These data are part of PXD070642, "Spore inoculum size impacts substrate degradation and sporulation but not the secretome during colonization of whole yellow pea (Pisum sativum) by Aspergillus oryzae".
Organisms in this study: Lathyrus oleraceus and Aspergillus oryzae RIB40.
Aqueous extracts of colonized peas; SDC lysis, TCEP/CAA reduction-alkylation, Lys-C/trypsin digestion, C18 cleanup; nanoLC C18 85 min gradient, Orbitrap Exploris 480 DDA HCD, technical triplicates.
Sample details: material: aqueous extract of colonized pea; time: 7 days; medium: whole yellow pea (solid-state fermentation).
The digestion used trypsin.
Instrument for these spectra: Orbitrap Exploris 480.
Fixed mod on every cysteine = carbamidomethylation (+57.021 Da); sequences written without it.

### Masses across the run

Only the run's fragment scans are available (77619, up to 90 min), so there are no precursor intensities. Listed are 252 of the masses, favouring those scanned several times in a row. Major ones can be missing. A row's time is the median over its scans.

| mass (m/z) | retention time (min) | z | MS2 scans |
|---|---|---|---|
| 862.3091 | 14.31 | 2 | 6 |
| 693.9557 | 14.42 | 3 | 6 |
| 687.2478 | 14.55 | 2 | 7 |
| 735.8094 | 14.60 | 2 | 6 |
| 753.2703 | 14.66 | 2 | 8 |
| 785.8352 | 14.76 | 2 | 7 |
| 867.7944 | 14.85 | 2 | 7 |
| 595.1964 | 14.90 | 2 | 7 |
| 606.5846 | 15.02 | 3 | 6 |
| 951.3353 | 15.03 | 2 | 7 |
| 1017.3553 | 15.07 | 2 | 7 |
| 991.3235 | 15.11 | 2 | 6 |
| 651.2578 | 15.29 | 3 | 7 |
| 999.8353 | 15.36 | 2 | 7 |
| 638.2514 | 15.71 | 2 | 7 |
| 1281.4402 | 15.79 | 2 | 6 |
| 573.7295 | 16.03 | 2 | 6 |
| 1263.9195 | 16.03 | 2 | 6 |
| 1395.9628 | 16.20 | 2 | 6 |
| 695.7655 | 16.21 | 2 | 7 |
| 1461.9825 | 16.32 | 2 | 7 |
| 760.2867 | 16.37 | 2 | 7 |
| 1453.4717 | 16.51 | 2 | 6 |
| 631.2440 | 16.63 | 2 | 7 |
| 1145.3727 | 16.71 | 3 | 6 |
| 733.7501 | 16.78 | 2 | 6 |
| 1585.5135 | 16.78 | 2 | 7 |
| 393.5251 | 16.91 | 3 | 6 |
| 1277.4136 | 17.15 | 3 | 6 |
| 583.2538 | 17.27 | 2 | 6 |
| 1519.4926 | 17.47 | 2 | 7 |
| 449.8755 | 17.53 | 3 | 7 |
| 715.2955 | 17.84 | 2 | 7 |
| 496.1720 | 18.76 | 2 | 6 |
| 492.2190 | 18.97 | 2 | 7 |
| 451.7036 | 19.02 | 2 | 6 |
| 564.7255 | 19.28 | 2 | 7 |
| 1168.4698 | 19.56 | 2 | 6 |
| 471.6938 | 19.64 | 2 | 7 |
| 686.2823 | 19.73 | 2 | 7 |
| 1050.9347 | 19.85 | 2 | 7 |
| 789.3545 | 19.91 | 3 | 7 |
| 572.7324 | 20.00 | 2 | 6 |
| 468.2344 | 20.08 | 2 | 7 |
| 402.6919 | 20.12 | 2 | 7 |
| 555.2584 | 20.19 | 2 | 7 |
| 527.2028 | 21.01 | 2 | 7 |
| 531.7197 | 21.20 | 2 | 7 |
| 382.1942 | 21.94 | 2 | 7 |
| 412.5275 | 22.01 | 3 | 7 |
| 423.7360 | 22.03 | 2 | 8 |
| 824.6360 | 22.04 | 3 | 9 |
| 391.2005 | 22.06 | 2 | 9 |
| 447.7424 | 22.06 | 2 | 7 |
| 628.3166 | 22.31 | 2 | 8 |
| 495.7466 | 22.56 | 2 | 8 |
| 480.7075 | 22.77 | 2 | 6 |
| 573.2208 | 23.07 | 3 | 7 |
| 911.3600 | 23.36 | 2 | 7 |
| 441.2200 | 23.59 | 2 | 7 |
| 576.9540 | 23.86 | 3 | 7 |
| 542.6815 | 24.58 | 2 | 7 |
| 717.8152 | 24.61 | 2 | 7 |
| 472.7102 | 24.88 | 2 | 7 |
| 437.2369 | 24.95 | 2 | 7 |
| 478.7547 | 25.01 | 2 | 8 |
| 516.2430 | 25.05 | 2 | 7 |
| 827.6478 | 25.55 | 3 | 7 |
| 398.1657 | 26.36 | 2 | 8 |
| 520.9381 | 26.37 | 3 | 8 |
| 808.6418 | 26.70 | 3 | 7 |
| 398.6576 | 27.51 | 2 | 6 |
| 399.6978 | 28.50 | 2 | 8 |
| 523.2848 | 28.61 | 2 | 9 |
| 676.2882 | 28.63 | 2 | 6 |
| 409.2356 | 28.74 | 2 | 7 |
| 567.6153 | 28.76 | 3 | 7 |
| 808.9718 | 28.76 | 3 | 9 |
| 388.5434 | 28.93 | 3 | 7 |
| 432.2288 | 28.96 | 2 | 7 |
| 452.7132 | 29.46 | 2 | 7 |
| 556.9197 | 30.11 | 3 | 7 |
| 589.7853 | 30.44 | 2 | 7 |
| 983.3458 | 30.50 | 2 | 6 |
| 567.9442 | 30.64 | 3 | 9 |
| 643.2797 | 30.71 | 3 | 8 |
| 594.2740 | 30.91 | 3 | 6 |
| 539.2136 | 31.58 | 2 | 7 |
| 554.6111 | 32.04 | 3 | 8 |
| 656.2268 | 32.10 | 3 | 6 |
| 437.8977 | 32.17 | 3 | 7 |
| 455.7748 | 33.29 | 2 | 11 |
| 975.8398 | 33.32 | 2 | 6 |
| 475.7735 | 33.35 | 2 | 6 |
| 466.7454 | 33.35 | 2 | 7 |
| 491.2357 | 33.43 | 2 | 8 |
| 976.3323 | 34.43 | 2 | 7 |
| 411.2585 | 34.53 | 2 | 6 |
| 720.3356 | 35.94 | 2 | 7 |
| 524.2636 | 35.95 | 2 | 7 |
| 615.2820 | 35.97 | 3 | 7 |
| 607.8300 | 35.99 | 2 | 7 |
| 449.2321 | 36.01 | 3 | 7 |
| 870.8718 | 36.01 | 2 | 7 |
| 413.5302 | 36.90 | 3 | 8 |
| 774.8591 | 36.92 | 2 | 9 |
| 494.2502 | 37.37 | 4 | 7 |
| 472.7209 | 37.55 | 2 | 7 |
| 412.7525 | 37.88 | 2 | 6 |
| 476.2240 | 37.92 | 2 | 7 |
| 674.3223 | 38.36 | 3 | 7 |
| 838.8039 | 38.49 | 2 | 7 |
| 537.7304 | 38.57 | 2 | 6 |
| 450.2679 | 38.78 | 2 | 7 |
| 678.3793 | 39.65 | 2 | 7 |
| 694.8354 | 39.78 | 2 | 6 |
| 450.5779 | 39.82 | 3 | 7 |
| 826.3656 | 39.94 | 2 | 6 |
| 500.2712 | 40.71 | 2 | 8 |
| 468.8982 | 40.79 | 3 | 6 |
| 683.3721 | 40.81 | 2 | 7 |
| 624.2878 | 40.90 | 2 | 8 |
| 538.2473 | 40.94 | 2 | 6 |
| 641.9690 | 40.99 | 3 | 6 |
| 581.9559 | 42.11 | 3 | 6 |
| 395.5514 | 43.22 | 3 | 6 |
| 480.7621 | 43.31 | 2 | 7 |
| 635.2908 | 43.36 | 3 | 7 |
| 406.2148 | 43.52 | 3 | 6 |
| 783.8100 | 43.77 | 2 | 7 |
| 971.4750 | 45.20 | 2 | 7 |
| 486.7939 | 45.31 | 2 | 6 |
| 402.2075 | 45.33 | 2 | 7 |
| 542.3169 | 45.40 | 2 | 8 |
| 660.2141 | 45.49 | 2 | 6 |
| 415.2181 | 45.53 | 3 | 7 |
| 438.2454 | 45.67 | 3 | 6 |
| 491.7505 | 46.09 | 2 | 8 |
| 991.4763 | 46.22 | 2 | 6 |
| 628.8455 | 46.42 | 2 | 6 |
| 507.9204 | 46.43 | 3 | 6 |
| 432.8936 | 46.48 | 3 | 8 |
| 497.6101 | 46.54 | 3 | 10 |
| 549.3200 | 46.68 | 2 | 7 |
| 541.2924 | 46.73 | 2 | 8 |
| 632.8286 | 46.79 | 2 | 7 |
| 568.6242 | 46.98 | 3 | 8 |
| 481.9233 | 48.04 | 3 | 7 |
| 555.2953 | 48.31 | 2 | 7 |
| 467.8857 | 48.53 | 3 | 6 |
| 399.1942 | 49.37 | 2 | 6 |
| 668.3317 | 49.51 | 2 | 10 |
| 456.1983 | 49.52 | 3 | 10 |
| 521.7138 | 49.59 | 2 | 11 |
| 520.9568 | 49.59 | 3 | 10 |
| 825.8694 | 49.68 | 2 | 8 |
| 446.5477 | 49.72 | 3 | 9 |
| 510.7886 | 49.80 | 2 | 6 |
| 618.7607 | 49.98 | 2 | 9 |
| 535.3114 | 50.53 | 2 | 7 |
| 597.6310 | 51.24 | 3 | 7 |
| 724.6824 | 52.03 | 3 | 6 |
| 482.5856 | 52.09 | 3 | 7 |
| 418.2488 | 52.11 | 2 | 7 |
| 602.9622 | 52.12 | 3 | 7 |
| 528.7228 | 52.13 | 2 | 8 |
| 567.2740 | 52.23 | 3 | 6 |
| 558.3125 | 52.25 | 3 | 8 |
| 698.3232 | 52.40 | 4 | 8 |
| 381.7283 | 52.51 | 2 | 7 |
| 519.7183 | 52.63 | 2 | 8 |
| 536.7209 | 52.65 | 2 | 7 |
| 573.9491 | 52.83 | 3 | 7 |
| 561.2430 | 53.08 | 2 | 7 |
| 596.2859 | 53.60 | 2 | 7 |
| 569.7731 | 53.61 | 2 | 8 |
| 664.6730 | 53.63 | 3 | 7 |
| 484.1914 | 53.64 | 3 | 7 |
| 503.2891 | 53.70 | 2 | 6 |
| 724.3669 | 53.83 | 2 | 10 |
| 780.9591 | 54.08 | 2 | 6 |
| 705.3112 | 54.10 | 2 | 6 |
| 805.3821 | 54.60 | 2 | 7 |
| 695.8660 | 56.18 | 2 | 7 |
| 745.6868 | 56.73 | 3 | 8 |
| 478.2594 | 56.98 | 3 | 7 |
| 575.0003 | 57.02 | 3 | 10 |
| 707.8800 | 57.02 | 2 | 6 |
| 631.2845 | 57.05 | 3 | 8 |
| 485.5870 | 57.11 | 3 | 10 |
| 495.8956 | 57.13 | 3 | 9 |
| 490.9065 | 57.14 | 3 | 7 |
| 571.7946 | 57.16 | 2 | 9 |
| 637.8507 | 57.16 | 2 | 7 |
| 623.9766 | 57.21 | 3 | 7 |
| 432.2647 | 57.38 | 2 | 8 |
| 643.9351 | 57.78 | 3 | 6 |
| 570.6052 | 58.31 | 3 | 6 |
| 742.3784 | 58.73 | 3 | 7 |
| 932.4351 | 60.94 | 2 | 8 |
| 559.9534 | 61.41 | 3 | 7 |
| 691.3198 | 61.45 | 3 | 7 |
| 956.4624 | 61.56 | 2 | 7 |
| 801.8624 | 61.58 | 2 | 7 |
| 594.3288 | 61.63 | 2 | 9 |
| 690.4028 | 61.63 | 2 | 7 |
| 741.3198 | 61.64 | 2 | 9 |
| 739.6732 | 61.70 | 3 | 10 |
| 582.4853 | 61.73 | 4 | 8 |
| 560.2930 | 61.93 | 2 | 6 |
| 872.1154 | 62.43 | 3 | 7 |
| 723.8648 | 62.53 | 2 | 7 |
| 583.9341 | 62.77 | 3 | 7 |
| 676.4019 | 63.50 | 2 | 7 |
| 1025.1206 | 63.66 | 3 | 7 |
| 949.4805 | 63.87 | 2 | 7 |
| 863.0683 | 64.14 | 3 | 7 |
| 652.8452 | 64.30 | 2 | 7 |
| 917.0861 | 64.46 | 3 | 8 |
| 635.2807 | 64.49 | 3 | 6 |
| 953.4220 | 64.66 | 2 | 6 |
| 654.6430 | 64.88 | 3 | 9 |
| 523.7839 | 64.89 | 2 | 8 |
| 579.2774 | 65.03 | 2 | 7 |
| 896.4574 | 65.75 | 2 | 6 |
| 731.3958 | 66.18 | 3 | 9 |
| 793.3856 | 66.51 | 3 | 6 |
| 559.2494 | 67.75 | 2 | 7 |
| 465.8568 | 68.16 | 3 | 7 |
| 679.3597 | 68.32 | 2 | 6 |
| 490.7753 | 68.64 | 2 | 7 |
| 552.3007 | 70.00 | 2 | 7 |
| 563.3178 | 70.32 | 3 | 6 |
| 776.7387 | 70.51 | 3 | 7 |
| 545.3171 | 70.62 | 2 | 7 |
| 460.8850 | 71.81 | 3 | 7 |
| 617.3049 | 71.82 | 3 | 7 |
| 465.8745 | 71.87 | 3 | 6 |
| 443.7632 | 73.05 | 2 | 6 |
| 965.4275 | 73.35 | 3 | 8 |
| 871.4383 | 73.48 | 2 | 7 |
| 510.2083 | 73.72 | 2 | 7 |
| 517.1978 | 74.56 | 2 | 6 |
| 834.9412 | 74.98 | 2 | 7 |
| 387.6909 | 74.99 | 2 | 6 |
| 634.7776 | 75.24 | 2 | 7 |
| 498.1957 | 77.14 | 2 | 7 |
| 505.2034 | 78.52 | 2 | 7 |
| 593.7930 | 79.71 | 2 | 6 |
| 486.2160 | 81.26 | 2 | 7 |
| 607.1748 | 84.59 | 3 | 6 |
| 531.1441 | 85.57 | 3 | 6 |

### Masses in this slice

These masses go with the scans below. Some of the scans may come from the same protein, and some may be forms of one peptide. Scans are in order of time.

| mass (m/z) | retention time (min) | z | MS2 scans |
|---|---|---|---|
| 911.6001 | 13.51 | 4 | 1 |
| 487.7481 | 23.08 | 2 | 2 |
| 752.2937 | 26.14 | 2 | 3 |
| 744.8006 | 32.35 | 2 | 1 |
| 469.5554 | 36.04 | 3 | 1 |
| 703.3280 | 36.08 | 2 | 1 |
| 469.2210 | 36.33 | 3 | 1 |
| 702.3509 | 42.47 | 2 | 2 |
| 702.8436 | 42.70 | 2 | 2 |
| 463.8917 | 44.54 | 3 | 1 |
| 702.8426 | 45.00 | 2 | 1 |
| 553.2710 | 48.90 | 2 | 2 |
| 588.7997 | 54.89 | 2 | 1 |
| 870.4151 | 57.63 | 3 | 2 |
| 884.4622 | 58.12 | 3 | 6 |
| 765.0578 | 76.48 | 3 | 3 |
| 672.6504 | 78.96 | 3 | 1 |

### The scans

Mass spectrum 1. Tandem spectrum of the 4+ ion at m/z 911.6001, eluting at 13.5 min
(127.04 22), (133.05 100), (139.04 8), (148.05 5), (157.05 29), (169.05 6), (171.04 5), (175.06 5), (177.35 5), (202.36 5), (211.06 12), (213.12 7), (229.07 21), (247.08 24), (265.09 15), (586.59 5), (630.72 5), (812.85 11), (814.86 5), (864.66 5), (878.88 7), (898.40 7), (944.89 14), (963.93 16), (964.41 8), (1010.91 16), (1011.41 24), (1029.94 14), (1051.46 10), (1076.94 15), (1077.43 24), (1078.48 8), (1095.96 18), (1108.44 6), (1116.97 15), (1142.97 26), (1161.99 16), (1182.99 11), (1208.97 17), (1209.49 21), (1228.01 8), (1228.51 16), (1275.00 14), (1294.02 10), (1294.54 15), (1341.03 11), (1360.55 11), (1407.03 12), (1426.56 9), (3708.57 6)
Annotation: no assignments
Sequences that fit: unidentified

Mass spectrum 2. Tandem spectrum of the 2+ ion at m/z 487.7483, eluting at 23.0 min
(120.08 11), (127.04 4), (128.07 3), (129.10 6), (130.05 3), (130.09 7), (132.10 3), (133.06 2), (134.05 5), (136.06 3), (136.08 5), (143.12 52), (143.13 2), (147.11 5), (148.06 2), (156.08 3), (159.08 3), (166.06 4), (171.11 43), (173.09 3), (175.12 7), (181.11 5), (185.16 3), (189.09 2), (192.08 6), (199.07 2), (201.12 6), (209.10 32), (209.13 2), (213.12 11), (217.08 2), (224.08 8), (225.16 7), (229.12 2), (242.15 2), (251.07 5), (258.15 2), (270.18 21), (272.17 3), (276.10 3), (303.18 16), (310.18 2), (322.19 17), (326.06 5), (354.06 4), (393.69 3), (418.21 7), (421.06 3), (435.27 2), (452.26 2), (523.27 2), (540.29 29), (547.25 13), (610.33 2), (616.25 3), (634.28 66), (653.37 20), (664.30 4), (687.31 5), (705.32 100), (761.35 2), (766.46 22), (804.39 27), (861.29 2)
Annotation:
- y1 +R, 175.12
- y3 +AG, 303.18
- y4 +D, 418.21
- y5 +E, 547.25
- y6 +S, 634.28
- y7 +A, 705.32
- y8 +V, 804.39
- b2 +GL, 171.11
- b3 +V, 270.18
- y7-H2O, 687.31
- y8-H2O²⁺, 393.69
- a2, 143.12
- AS internal, 159.08
- SE-CO internal, 189.09
- SE-H2O internal, 199.07
- SE internal, 217.08
- VAS internal, 258.15
Sequences that fit:
#1 GLVASEDAGR | 0.99
From: DNA, SC023 (AO090023000918, Q2UGA3)

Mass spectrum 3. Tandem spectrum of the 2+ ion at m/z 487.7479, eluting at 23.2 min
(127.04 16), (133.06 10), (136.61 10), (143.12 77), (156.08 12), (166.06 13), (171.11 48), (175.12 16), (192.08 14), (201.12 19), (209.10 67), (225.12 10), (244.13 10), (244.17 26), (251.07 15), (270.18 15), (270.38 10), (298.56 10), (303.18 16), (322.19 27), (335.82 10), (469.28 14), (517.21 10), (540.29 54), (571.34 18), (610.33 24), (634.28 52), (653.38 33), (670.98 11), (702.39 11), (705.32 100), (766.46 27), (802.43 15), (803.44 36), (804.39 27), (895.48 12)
Same precursor as scan 2 and at about the same time. Recurring here: that scan's b2, b3, y1, y3, y6, y7 and y8.
Annotation:
- y1 +R, 175.12
- y3 +AG, 303.18
- y6 +SED, 634.28
- y7 +A, 705.32
- y8 +V, 804.39
- b2 +GL, 171.11
- b3 +V, 270.18
- a2, 143.12
Sequences that fit:
#1 GLVASEDAGR | 0.99
From: DNA, SC023 (AO090023000918, Q2UGA3)

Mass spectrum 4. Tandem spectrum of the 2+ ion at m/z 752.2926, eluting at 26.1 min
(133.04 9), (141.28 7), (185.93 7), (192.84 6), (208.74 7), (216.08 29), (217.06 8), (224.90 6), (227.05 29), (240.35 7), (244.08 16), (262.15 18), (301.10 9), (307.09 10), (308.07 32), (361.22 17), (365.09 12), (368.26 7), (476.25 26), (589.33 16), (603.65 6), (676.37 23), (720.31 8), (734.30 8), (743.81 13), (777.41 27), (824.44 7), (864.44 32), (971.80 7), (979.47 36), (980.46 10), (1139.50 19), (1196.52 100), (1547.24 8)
Annotation:
- y2 +SR, 262.15
- y3 +V, 361.22
- y4 +D, 476.25
- y5 +I, 589.33
- y6 +S, 676.37
- y7 +T, 777.41
- y8 +S, 864.44
- y9 +D, 979.47
- y10 +C, 1139.50
- y11 +G, 1196.52
- b2 +CM[Oxidation], 308.07
- b3 +G, 365.09
- b2-CH4SO, 244.08
- b3-CH4SO, 301.10
- a1, 133.04
Sequences that fit:
#1 CM[Oxidation]GCDSTSIDVSR | 0.99
From: DNA, SC023 (AO090023000918, Q2UGA3)

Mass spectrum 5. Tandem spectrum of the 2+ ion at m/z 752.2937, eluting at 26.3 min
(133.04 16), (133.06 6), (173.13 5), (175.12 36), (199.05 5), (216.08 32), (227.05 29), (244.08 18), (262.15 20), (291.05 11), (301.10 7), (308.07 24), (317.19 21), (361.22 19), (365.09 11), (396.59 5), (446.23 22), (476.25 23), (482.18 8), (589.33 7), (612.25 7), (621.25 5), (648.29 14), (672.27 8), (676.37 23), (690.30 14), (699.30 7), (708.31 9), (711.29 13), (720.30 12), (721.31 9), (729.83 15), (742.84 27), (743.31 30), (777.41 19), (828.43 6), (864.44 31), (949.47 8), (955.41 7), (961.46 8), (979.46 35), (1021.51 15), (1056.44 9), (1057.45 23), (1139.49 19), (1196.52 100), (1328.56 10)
The same precursor as scan 4 and at about the same time. Shared peaks include that scan's y4, y5, y6, y7, y8, y9, y10 and y11.
Annotation:
- y1 +R, 175.12
- y2 +S, 262.15
- y3 +V, 361.22
- y4 +D, 476.25
- y5 +I, 589.33
- y6 +S, 676.37
- y7 +T, 777.41
- y8 +S, 864.44
- y9 +D, 979.46
- y10 +C, 1139.49
- y11 +G, 1196.52
- y12²⁺ +M[Oxidation], 672.27
- b2 +CM[Oxidation], 308.07
- b3 +G, 365.09
- y9-H2O, 961.46
- b2-CH4SO, 244.08
- b3-CH4SO, 301.10
- a1, 133.04
- precursor-CH4SO²⁺, 720.30
Sequences that fit:
#1 CM[Oxidation]GCDSTSIDVSR | 0.99
From: DNA, SC023 (AO090023000918, Q2UGA3)

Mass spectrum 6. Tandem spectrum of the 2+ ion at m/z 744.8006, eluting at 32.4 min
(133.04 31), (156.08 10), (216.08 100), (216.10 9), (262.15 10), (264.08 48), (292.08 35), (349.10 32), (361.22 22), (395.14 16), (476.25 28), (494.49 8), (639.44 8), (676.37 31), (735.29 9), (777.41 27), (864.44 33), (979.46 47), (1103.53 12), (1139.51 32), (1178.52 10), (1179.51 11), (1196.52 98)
Annotation:
- y2 +SR, 262.15
- y3 +V, 361.22
- y4 +D, 476.25
- y6 +SI, 676.37
- y7 +T, 777.41
- y8 +S, 864.44
- y9 +D, 979.46
- y10 +C, 1139.51
- y11 +G, 1196.52
- b2 +CM, 292.08
- b3 +G, 349.10
- y11-H2O, 1178.52
- y11-NH3, 1179.51
- a1, 133.04
- a2, 264.08
- precursor-H2O²⁺, 735.29
Sequences that fit:
#1 CMGCDSTSIDVSR at M+1 | 0.99
From: DNA, SC023 (AO090023000918, Q2UGA3)

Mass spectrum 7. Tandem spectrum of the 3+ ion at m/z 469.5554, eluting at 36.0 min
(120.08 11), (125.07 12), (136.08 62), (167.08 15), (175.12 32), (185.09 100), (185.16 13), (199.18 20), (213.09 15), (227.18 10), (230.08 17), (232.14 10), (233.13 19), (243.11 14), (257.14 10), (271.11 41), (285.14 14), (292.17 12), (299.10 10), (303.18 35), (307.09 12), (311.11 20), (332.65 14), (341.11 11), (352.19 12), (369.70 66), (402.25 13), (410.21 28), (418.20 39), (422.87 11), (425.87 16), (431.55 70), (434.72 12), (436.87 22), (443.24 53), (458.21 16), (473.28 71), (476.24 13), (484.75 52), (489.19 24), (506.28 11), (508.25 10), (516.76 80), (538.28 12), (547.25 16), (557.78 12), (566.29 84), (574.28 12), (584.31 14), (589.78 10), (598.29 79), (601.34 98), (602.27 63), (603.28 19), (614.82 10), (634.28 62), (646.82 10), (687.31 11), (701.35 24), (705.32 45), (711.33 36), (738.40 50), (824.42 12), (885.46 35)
Annotation:
- y1 +R, 175.12
- y2 +G, 232.14
- y3 +A, 303.18
- y4 +D, 418.20
- y5 +E, 547.25
- y6 +S, 634.28
- y7 +A, 705.32
- b4, 489.19
- y7-H2O, 687.31
- F immonium, 120.08
Sequences that fit:
#1 HM[Oxidation]FGLVASEDAGR at M+1 | 0.98
From: DNA, SC023 (AO090023000918, Q2UGA3)

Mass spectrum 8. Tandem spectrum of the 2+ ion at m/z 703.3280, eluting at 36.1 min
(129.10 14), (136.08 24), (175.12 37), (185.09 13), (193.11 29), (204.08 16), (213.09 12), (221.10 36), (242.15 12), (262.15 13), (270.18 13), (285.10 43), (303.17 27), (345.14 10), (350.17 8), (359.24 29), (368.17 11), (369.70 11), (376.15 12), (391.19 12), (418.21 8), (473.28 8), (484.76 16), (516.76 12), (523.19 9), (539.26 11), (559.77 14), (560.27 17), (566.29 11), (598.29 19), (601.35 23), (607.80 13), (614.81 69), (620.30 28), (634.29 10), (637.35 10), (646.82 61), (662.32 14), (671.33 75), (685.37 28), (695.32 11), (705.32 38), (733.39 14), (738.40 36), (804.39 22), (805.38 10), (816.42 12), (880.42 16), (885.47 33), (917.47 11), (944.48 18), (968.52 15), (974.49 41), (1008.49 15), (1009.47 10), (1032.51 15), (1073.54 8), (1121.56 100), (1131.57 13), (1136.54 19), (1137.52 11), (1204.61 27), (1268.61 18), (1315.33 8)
Against scan 2, the neutral mass is about 431.16 Da heavier. The peaks in common include that scan's y1, y3, y4, y6, y7 and y8.
Annotation:
- y1 +R, 175.12
- y3 +AG, 303.17
- y4 +D, 418.21
- y6 +SE, 634.29
- y7 +A, 705.32
- y8 +V, 804.39
- y9 +L, 917.47
- y10 +G, 974.49
- y11 +F, 1121.56
- y12 +M[Oxidation], 1268.61
- b2 +HM[Oxidation], 285.10
- y12-CH4SO, 1204.61
- b2-CH4SO, 221.10
- b3-CH4SO, 368.17
- precursor-CH4SO²⁺, 671.33
- GLV internal, 270.18
Sequences that fit:
#1 HM[Oxidation]FGLVASEDAGR | 0.99
From: DNA, SC023 (AO090023000918, Q2UGA3)

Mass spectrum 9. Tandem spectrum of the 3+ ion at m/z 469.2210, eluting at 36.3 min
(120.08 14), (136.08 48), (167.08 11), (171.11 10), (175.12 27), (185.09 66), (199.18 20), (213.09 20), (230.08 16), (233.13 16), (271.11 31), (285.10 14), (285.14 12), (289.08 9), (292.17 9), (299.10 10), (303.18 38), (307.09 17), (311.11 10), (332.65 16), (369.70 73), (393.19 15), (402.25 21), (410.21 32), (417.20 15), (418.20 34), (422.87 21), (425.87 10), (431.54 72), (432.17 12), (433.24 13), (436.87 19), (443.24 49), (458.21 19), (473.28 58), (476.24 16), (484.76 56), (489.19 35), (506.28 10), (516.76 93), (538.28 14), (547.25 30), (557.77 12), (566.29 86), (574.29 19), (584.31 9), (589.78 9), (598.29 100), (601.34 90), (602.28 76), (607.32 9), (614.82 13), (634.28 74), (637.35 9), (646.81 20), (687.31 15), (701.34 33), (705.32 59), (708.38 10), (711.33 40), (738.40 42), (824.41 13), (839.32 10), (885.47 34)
Same neutral mass as scan 8, at another charge and at about the same time. The peaks in common include scan 8's b2, y1, y3, y4, y6 and y7.
Annotation:
- y1 +R, 175.12
- y3 +AG, 303.18
- y4 +D, 418.20
- y5 +E, 547.25
- y6 +S, 634.28
- y7 +A, 705.32
- b2 +HM[Oxidation], 285.10
- b3 +F, 432.17
- b4 +G, 489.19
- b5 +L, 602.28
- b6 +V, 701.34
- y7-H2O, 687.31
- b5-CH4SO, 538.28
- b7-CH4SO, 708.38
- F immonium, 120.08
Sequences that fit:
#1 HM[Oxidation]FGLVASEDAGR | 0.99
From: DNA, SC023 (AO090023000918, Q2UGA3)
Probable second peptide in the scan: DPYM[Oxidation]FHQANLR/3 at m/z 469.89, with b2 213.09, y3 402.25, y4 473.28, y5 601.34, y6 738.40, y7 885.47

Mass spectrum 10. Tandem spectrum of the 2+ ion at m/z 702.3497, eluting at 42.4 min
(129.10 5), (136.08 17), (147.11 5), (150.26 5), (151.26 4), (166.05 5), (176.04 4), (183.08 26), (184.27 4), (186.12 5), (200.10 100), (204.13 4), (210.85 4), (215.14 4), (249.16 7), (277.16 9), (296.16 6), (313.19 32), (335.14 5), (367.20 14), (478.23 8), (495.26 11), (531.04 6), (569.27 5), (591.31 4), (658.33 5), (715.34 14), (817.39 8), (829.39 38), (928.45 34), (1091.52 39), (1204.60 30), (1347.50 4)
Annotation:
- y1 +K, 147.11
- y2 +G, 204.13
- y3 +Y, 367.20
- y4 +Q, 495.26
- y5 +Y, 658.33
- y6 +G, 715.34
- y7 +N, 829.39
- y8 +V, 928.45
- y9 +Y, 1091.52
- y10 +L, 1204.60
- b2 +AQ, 200.10
- b3 +L, 313.19
- y1-H2O, 129.10
- y2-H2O, 186.12
- y4-NH3, 478.23
- b2-NH3, 183.08
- b3-NH3, 296.16
- LY-CO internal, 249.16
- LY internal, 277.16
- NGY internal, 335.14
- Y immonium, 136.08
Sequences that fit:
#1 AQLYVNGYQYGK | 0.99
From: Beta-galactosidase A (lacA, Q2UCU3)

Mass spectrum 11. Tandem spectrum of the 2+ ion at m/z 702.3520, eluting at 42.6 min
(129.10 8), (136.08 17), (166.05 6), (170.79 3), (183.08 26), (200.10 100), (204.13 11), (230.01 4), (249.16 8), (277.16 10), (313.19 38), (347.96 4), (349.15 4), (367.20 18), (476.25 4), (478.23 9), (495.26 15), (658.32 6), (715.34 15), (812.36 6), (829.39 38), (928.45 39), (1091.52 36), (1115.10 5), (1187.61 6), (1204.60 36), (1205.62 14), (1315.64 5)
The same precursor as scan 10 and at about the same time. Recurring here: scan 10's y3, y4, y5, y6, y7, y8, y9 and y10.
Annotation:
- y2 +GK, 204.13
- y3 +Y, 367.20
- y4 +Q, 495.26
- y5 +Y, 658.32
- y6 +G, 715.34
- y7 +N, 829.39
- y8 +V, 928.45
- y9 +Y, 1091.52
- y10 +L, 1204.60
- b2 +AQ, 200.10
- b3 +L, 313.19
- b4 +Y, 476.25
- y1-H2O, 129.10
- y4-NH3, 478.23
- y7-NH3, 812.36
- y11-NH3, 1315.64
- b2-NH3, 183.08
- LY-CO internal, 249.16
- LY internal, 277.16
- GYQ internal, 349.15
- Y immonium, 136.08
Sequences that fit:
#1 AQLYVNGYQYGK | 0.99
From: Beta-galactosidase A (lacA, Q2UCU3)

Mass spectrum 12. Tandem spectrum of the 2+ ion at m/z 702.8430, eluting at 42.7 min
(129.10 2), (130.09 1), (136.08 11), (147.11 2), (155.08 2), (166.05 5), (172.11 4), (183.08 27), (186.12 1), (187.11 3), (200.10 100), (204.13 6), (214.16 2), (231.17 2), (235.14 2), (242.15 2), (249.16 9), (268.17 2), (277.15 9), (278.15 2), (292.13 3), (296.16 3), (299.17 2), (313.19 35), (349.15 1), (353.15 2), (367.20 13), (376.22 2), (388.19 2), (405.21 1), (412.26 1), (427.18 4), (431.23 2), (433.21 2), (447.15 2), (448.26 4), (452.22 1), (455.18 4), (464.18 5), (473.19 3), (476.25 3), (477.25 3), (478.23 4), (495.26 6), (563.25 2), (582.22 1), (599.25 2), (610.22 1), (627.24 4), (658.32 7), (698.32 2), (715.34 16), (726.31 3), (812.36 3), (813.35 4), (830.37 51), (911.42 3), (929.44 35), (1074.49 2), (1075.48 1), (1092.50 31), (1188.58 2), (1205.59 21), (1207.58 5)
Against scan 11, this peptide measures about 0.98 Da heavier. Recurring here: scan 11's b2, b3, b4, y2, y3, y4, y5 and y6. Moved by the same mass: scan 11's y7 to 830.37, y8 to 929.44, y9 to 1092.50, y10 to 1205.59.
Annotation:
- y1 +K, 147.11
- y2 +G, 204.13
- y3 +Y, 367.20
- y4 +Q, 495.26
- y5 +Y, 658.32
- y6 +G, 715.34
- y7 +N[Deamidated], 830.37
- y8 +V, 929.44
- y9 +Y, 1092.50
- y10 +L, 1205.59
- b2 +AQ, 200.10
- b3 +L, 313.19
- b4 +Y, 476.25
- y1-H2O, 129.10
- y1-NH3, 130.09
- y2-H2O, 186.12
- y2-NH3, 187.11
- y4-H2O, 477.25
- y4-NH3, 478.23
- y6-NH3, 698.32
- y9-NH3, 1075.48
- b2-NH3, 183.08
- b3-NH3, 296.16
- a2, 172.11
- a4, 448.26
- QL-CO internal, 214.16
- QL internal, 242.15
- LY-CO internal, 249.16
- LY internal, 277.15
- YQ internal, 292.13
- GYQ internal, 349.15
- LYV internal, 376.22
- QLY internal, 405.21
- N[Deamidated]GYQ internal, 464.18
- Y immonium, 136.08
Sequences that fit:
#1 AQLYVN[Deamidated]GYQYGK | 0.99
From: Beta-galactosidase A (lacA, Q2UCU3)

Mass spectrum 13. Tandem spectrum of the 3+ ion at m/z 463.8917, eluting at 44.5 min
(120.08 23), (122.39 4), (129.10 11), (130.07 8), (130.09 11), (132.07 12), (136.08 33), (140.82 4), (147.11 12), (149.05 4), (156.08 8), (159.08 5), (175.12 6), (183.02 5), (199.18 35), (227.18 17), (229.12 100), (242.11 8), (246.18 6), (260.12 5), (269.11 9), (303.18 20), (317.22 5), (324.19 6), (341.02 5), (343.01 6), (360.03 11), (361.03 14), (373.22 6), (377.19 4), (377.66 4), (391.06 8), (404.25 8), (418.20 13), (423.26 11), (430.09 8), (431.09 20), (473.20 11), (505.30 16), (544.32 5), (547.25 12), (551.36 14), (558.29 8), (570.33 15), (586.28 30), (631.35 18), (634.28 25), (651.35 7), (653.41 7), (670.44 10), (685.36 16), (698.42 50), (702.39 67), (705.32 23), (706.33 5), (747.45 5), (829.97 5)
Relative to scan 9, this peptide measures about 15.99 Da lighter. Shared peaks include scan 9's y1, y3, y4, y5, y6 and y7. Shifted by that mass: scan 9's b2 to 269.11, b4 to 473.20, b5 to 586.28, b6 to 685.36.
Annotation:
- y1 +R, 175.12
- y3 +AG, 303.18
- y4 +D, 418.20
- y5 +E, 547.25
- y6 +S, 634.28
- y7 +A, 705.32
- b2 +HM, 269.11
- b4 +FG, 473.20
- b5 +L, 586.28
- b6 +V, 685.36
- a5, 558.29
- F immonium, 120.08
Sequences that fit:
#1 HMFGLVASEDAGR | 0.99
From: DNA, SC023 (AO090023000918, Q2UGA3)

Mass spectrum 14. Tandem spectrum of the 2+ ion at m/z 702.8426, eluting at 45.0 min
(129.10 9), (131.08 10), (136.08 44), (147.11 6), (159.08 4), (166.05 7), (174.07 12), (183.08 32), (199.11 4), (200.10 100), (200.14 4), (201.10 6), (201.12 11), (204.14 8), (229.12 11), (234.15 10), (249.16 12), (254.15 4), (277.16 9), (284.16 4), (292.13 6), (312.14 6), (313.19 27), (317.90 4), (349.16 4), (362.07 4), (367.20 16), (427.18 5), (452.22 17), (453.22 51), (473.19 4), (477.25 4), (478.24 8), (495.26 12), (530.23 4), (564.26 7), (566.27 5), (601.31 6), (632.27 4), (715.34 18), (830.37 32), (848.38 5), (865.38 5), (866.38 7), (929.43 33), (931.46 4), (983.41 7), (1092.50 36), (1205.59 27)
Same precursor as scan 12, but 2 min later. Recurring here: that scan's y2, y3, y4, y6, y7, y8, y9 and y10.
Annotation:
- y1 +K, 147.11
- y2 +G, 204.14
- y3 +Y, 367.20
- y4 +Q, 495.26
- y6 +GY, 715.34
- y7 +N[Deamidated], 830.37
- y8 +V, 929.43
- y9 +Y, 1092.50
- y10 +L, 1205.59
- b2 +AQ, 200.10
- b3 +L, 313.19
- y1-H2O, 129.10
- y4-NH3, 478.24
- b2-NH3, 183.08
- LY-CO internal, 249.16
- LY internal, 277.16
- YQ internal, 292.13
- Y immonium, 136.08
- b2 iso1, 201.10
Sequences that fit:
#1 AQLYVN[Deamidated]GYQYGK | 0.99
From: Beta-galactosidase A (lacA, Q2UCU3)

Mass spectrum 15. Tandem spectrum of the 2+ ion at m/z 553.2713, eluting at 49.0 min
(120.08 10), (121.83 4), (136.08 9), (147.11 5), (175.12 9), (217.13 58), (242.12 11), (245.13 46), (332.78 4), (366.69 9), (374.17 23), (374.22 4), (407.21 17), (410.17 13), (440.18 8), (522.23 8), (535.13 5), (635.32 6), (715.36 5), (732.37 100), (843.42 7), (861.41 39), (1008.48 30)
Annotation:
- y1 +R, 175.12
- y3 +TM, 407.21
- y4 +D, 522.23
- y5 +I, 635.32
- y6 +P, 732.37
- y6²⁺, 366.69
- y7 +E, 861.41
- y8 +F, 1008.48
- b2 +PF, 245.13
- b3 +E, 374.17
- y7-H2O, 843.42
- a2, 217.13
- F immonium, 120.08
Sequences that fit:
#1 PFEPIDTMR | 0.90
From: chitinase (AO090020000207, Q2U4T9)

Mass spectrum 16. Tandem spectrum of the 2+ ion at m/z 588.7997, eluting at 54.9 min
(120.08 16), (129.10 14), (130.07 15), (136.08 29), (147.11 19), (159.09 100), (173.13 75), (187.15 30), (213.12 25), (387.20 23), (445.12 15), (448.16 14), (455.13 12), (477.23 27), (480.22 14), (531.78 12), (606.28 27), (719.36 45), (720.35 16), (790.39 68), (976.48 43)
Annotation:
- y1 +K, 147.11
- y5, 477.23
- y6 +E, 606.28
- y7 +L, 719.36
- y8 +A, 790.39
- y9 +W, 976.48
- b3 +SLW, 387.20
- y1-H2O, 129.10
- y9-NH3²⁺, 480.22
- a2, 173.13
- W immonium, 159.09
Sequences that fit:
#1 SLWALESDGAK | 0.99
From: Beta-galactosidase A (lacA, Q2UCU3)

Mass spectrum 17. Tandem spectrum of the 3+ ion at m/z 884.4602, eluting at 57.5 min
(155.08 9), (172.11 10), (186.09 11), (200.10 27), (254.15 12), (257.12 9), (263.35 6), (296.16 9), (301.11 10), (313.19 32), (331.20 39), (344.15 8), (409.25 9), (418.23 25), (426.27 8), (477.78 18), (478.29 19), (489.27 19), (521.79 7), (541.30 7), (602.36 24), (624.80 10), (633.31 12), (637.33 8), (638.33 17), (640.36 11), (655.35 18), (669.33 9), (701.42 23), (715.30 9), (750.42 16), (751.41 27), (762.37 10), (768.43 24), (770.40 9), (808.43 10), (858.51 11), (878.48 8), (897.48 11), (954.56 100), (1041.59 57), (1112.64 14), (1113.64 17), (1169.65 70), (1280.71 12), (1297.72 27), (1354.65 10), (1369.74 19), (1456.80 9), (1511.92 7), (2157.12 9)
Annotation: no assignments
Sequences that fit: no reliable match

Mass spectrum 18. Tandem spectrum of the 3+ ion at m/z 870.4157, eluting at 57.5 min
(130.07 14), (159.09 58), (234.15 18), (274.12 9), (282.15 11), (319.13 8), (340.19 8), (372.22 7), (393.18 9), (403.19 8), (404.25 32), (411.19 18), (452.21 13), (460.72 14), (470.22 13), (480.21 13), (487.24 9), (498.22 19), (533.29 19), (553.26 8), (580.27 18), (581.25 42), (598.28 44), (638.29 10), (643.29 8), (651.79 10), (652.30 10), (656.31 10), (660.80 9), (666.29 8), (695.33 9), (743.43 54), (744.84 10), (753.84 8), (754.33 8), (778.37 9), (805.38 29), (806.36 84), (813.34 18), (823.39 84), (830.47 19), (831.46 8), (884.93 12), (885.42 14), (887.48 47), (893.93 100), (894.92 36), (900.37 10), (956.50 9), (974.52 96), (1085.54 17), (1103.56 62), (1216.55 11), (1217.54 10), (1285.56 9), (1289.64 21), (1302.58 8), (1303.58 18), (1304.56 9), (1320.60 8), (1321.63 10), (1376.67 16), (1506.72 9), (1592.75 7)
Annotation:
- y2 +SK, 234.15
- y4 +GL, 404.25
- y5 +E, 533.29
- y7 +PL, 743.43
- y7²⁺, 372.22
- y8 +S, 830.47
- y9 +G, 887.48
- y10 +S, 974.52
- y11 +E, 1103.56
- y12 +W, 1289.64
- y13 +S, 1376.67
- y15 +SE, 1592.75
- y17²⁺ +PP, 893.93
- b4, 470.22
- b5 +Q, 598.28
- b6 +P, 695.33
- b7 +Q, 823.39
- b8²⁺ +P, 460.72
- b12, 1320.60
- b12²⁺, 660.80
- b13²⁺ +W, 753.84
- y10-H2O, 956.50
- y11-H2O, 1085.54
- y17-H2O²⁺, 884.93
- y17-NH3²⁺, 885.42
- b4-H2O, 452.21
- b5-H2O, 580.27
- b5-NH3, 581.25
- b7-H2O, 805.38
- b7-NH3, 806.36
- b7-H2O²⁺, 403.19
- b12-H2O, 1302.58
- b12-NH3, 1303.58
- b12-H2O²⁺, 651.79
- b13-H2O²⁺, 744.84
- SW internal, 274.12
- PPS internal, 282.15
- PLE internal, 340.19
- PPSE internal, 411.19
- PPSES internal, 498.22
- W immonium, 159.09
- b13²⁺ iso1, 754.33
Sequences that fit:
#1 QGFHQPQPPSESWESGSPLEGLSK | 0.99
From: Beta-galactosidase A (lacA, Q2UCU3)

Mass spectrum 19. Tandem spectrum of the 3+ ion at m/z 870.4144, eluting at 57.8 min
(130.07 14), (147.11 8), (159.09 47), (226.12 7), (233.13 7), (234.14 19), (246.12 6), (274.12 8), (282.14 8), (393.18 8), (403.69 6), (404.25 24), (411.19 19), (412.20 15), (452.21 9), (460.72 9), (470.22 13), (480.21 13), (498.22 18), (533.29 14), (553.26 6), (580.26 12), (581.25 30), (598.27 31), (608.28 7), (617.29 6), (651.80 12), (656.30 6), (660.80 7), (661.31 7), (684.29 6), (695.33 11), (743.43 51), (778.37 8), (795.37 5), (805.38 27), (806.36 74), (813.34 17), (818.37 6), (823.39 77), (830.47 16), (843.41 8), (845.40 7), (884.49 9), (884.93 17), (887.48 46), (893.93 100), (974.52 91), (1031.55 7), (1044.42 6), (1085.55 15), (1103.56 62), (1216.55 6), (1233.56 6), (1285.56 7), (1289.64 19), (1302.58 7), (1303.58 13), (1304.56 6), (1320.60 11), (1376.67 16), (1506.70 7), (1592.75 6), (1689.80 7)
The same precursor as scan 18 and at about the same time. Shared peaks include that scan's y8, y9, y10, y11, y12, y13, y15 and y17²⁺.
Annotation:
- y1 +K, 147.11
- y2 +S, 234.14
- y4 +GL, 404.25
- y5 +E, 533.29
- y7 +PL, 743.43
- y8 +S, 830.47
- y9 +G, 887.48
- y10 +S, 974.52
- y11 +E, 1103.56
- y12 +W, 1289.64
- y13 +S, 1376.67
- y15 +SE, 1592.75
- y16 +P, 1689.80
- y16²⁺, 845.40
- y17²⁺ +P, 893.93
- b4, 470.22
- b5 +Q, 598.27
- b6 +P, 695.33
- b7 +Q, 823.39
- b7²⁺, 412.20
- b8²⁺ +P, 460.72
- b11 +PSE, 1233.56
- b11²⁺, 617.29
- b12 +S, 1320.60
- b12²⁺, 660.80
- b14²⁺ +WE, 818.37
- y11-H2O, 1085.55
- y17-H2O²⁺, 884.93
- b4-H2O, 452.21
- b5-H2O, 580.26
- b5-NH3, 581.25
- b7-H2O, 805.38
- b7-NH3, 806.36
- b7-NH3²⁺, 403.69
- b11-H2O²⁺, 608.28
- b12-NH3, 1303.58
- b12-H2O²⁺, 651.80
- QP internal, 226.12
- SW-CO internal, 246.12
- SW internal, 274.12
- PPS internal, 282.14
- PPSE internal, 411.19
- PPSES internal, 498.22
- PPSESW internal, 684.29
- W immonium, 159.09
Sequences that fit:
#1 QGFHQPQPPSESWESGSPLEGLSK | 0.99
From: Beta-galactosidase A (lacA, Q2UCU3)

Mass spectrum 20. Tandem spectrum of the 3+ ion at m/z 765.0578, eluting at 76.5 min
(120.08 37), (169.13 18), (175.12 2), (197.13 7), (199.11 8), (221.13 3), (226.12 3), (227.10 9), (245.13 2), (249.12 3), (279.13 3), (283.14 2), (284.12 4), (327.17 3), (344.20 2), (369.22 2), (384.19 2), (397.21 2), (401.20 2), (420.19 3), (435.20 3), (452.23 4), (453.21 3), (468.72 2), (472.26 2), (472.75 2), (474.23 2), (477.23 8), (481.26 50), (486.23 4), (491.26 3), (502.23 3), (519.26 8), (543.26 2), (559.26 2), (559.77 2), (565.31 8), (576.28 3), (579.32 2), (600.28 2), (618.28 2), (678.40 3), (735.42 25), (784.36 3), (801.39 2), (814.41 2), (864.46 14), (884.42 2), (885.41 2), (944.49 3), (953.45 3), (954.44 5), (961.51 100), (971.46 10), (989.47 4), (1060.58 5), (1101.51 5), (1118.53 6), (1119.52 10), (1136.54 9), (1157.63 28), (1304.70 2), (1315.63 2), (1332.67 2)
Annotation:
- y1 +R, 175.12
- y3 +NY, 452.23
- y4 +L, 565.31
- y6 +GI, 735.42
- y7 +E, 864.46
- y8 +P, 961.51
- y8²⁺, 481.26
- y9 +V, 1060.58
- y10 +P, 1157.63
- y10²⁺, 579.32
- y11 +F, 1304.70
- b2 +FT, 249.12
- b4 +GN, 420.19
- b5 +V, 519.26
- b6 +G, 576.28
- b8 +PQ, 801.39
- b10 +TS, 989.47
- b11 +F, 1136.54
- y3-NH3, 435.20
- y8-NH3, 944.49
- y8-H2O²⁺, 472.26
- y8-NH3²⁺, 472.75
- b5-NH3, 502.23
- b6-NH3, 559.26
- b8-NH3, 784.36
- b9-H2O, 884.42
- b9-NH3, 885.41
- b10-H2O, 971.46
- b11-H2O, 1118.53
- b11-NH3, 1119.52
- b13-NH3, 1315.63
- a2, 221.13
- a5, 491.26
- PV-CO internal, 169.13
- PV internal, 197.13
- PE-CO internal, 199.11
- PQ internal, 226.12
- PE internal, 227.10
- FP internal, 245.13
- GPQ internal, 283.14
- PEG internal, 284.12
- PQT internal, 327.17
- FPV internal, 344.20
- GPQT internal, 384.19
- PEGI internal, 397.21
- F immonium, 120.08
Sequences that fit:
#1 FTGNVGPQTSFPVPEGILNYR | 0.99
From: Beta-galactosidase A (lacA, Q2UCU3)

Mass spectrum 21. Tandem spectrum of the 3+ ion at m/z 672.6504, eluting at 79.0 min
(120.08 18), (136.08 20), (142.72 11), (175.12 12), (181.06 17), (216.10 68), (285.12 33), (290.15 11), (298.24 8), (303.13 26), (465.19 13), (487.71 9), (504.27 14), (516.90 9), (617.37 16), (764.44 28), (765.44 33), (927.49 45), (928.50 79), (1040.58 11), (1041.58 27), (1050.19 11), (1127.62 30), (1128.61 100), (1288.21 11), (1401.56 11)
Annotation: no assignments
Sequences that fit: none found
Part of the spectrum fits: SQSIYFLLTDR/2 at m/z 671.85, with y1 175.12, b2 216.10, y2 290.15, b3 303.13, y6 764.44, y7 927.49, y8 1040.58, y9 1127.62

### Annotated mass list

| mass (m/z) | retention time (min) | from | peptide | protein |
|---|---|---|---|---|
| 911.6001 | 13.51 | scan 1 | not assigned | - |
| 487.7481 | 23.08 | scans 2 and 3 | GLVASEDAGR | DNA, SC023 (Q2UGA3) |
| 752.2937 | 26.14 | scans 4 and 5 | CM[Oxidation]GCDSTSIDVSR | DNA, SC023 (Q2UGA3) |
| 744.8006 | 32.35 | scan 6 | CMGCDSTSIDVSR at M+1 | DNA, SC023 (Q2UGA3) |
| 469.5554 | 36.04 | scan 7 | HM[Oxidation]FGLVASEDAGR at M+1 | DNA, SC023 (Q2UGA3) |
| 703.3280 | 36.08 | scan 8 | HM[Oxidation]FGLVASEDAGR | DNA, SC023 (Q2UGA3) |
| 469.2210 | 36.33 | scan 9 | HM[Oxidation]FGLVASEDAGR | DNA, SC023 (Q2UGA3) |
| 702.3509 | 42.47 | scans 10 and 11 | AQLYVNGYQYGK | lacA |
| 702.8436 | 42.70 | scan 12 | AQLYVN[Deamidated]GYQYGK | lacA |
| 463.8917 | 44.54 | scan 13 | HMFGLVASEDAGR | DNA, SC023 (Q2UGA3) |
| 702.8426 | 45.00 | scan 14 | AQLYVN[Deamidated]GYQYGK | lacA |
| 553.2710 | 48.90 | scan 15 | PFEPIDTMR | chitinase (Q2U4T9) |
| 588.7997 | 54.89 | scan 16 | SLWALESDGAK | lacA |
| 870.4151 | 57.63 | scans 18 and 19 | QGFHQPQPPSESWESGSPLEGLSK | lacA |
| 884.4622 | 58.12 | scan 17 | not assigned | - |
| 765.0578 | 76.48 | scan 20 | FTGNVGPQTSFPVPEGILNYR | lacA |
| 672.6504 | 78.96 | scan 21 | not assigned | - |

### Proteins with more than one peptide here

- Scans 2, 3, 4, 5, 6, 7, 8, 9 and 13: 3 peptides of DNA, SC023 (AO090023000918, Q2UGA3). These scans cover residues 243-268 of its 277 residues.
- Scans 10, 11, 12, 14, 16, 18, 19 and 20: 4 peptides of Beta-galactosidase A (lacA, Q2UCU3). These scans cover residues 863-886, 921-953 and 961-971 of its 1005 residues.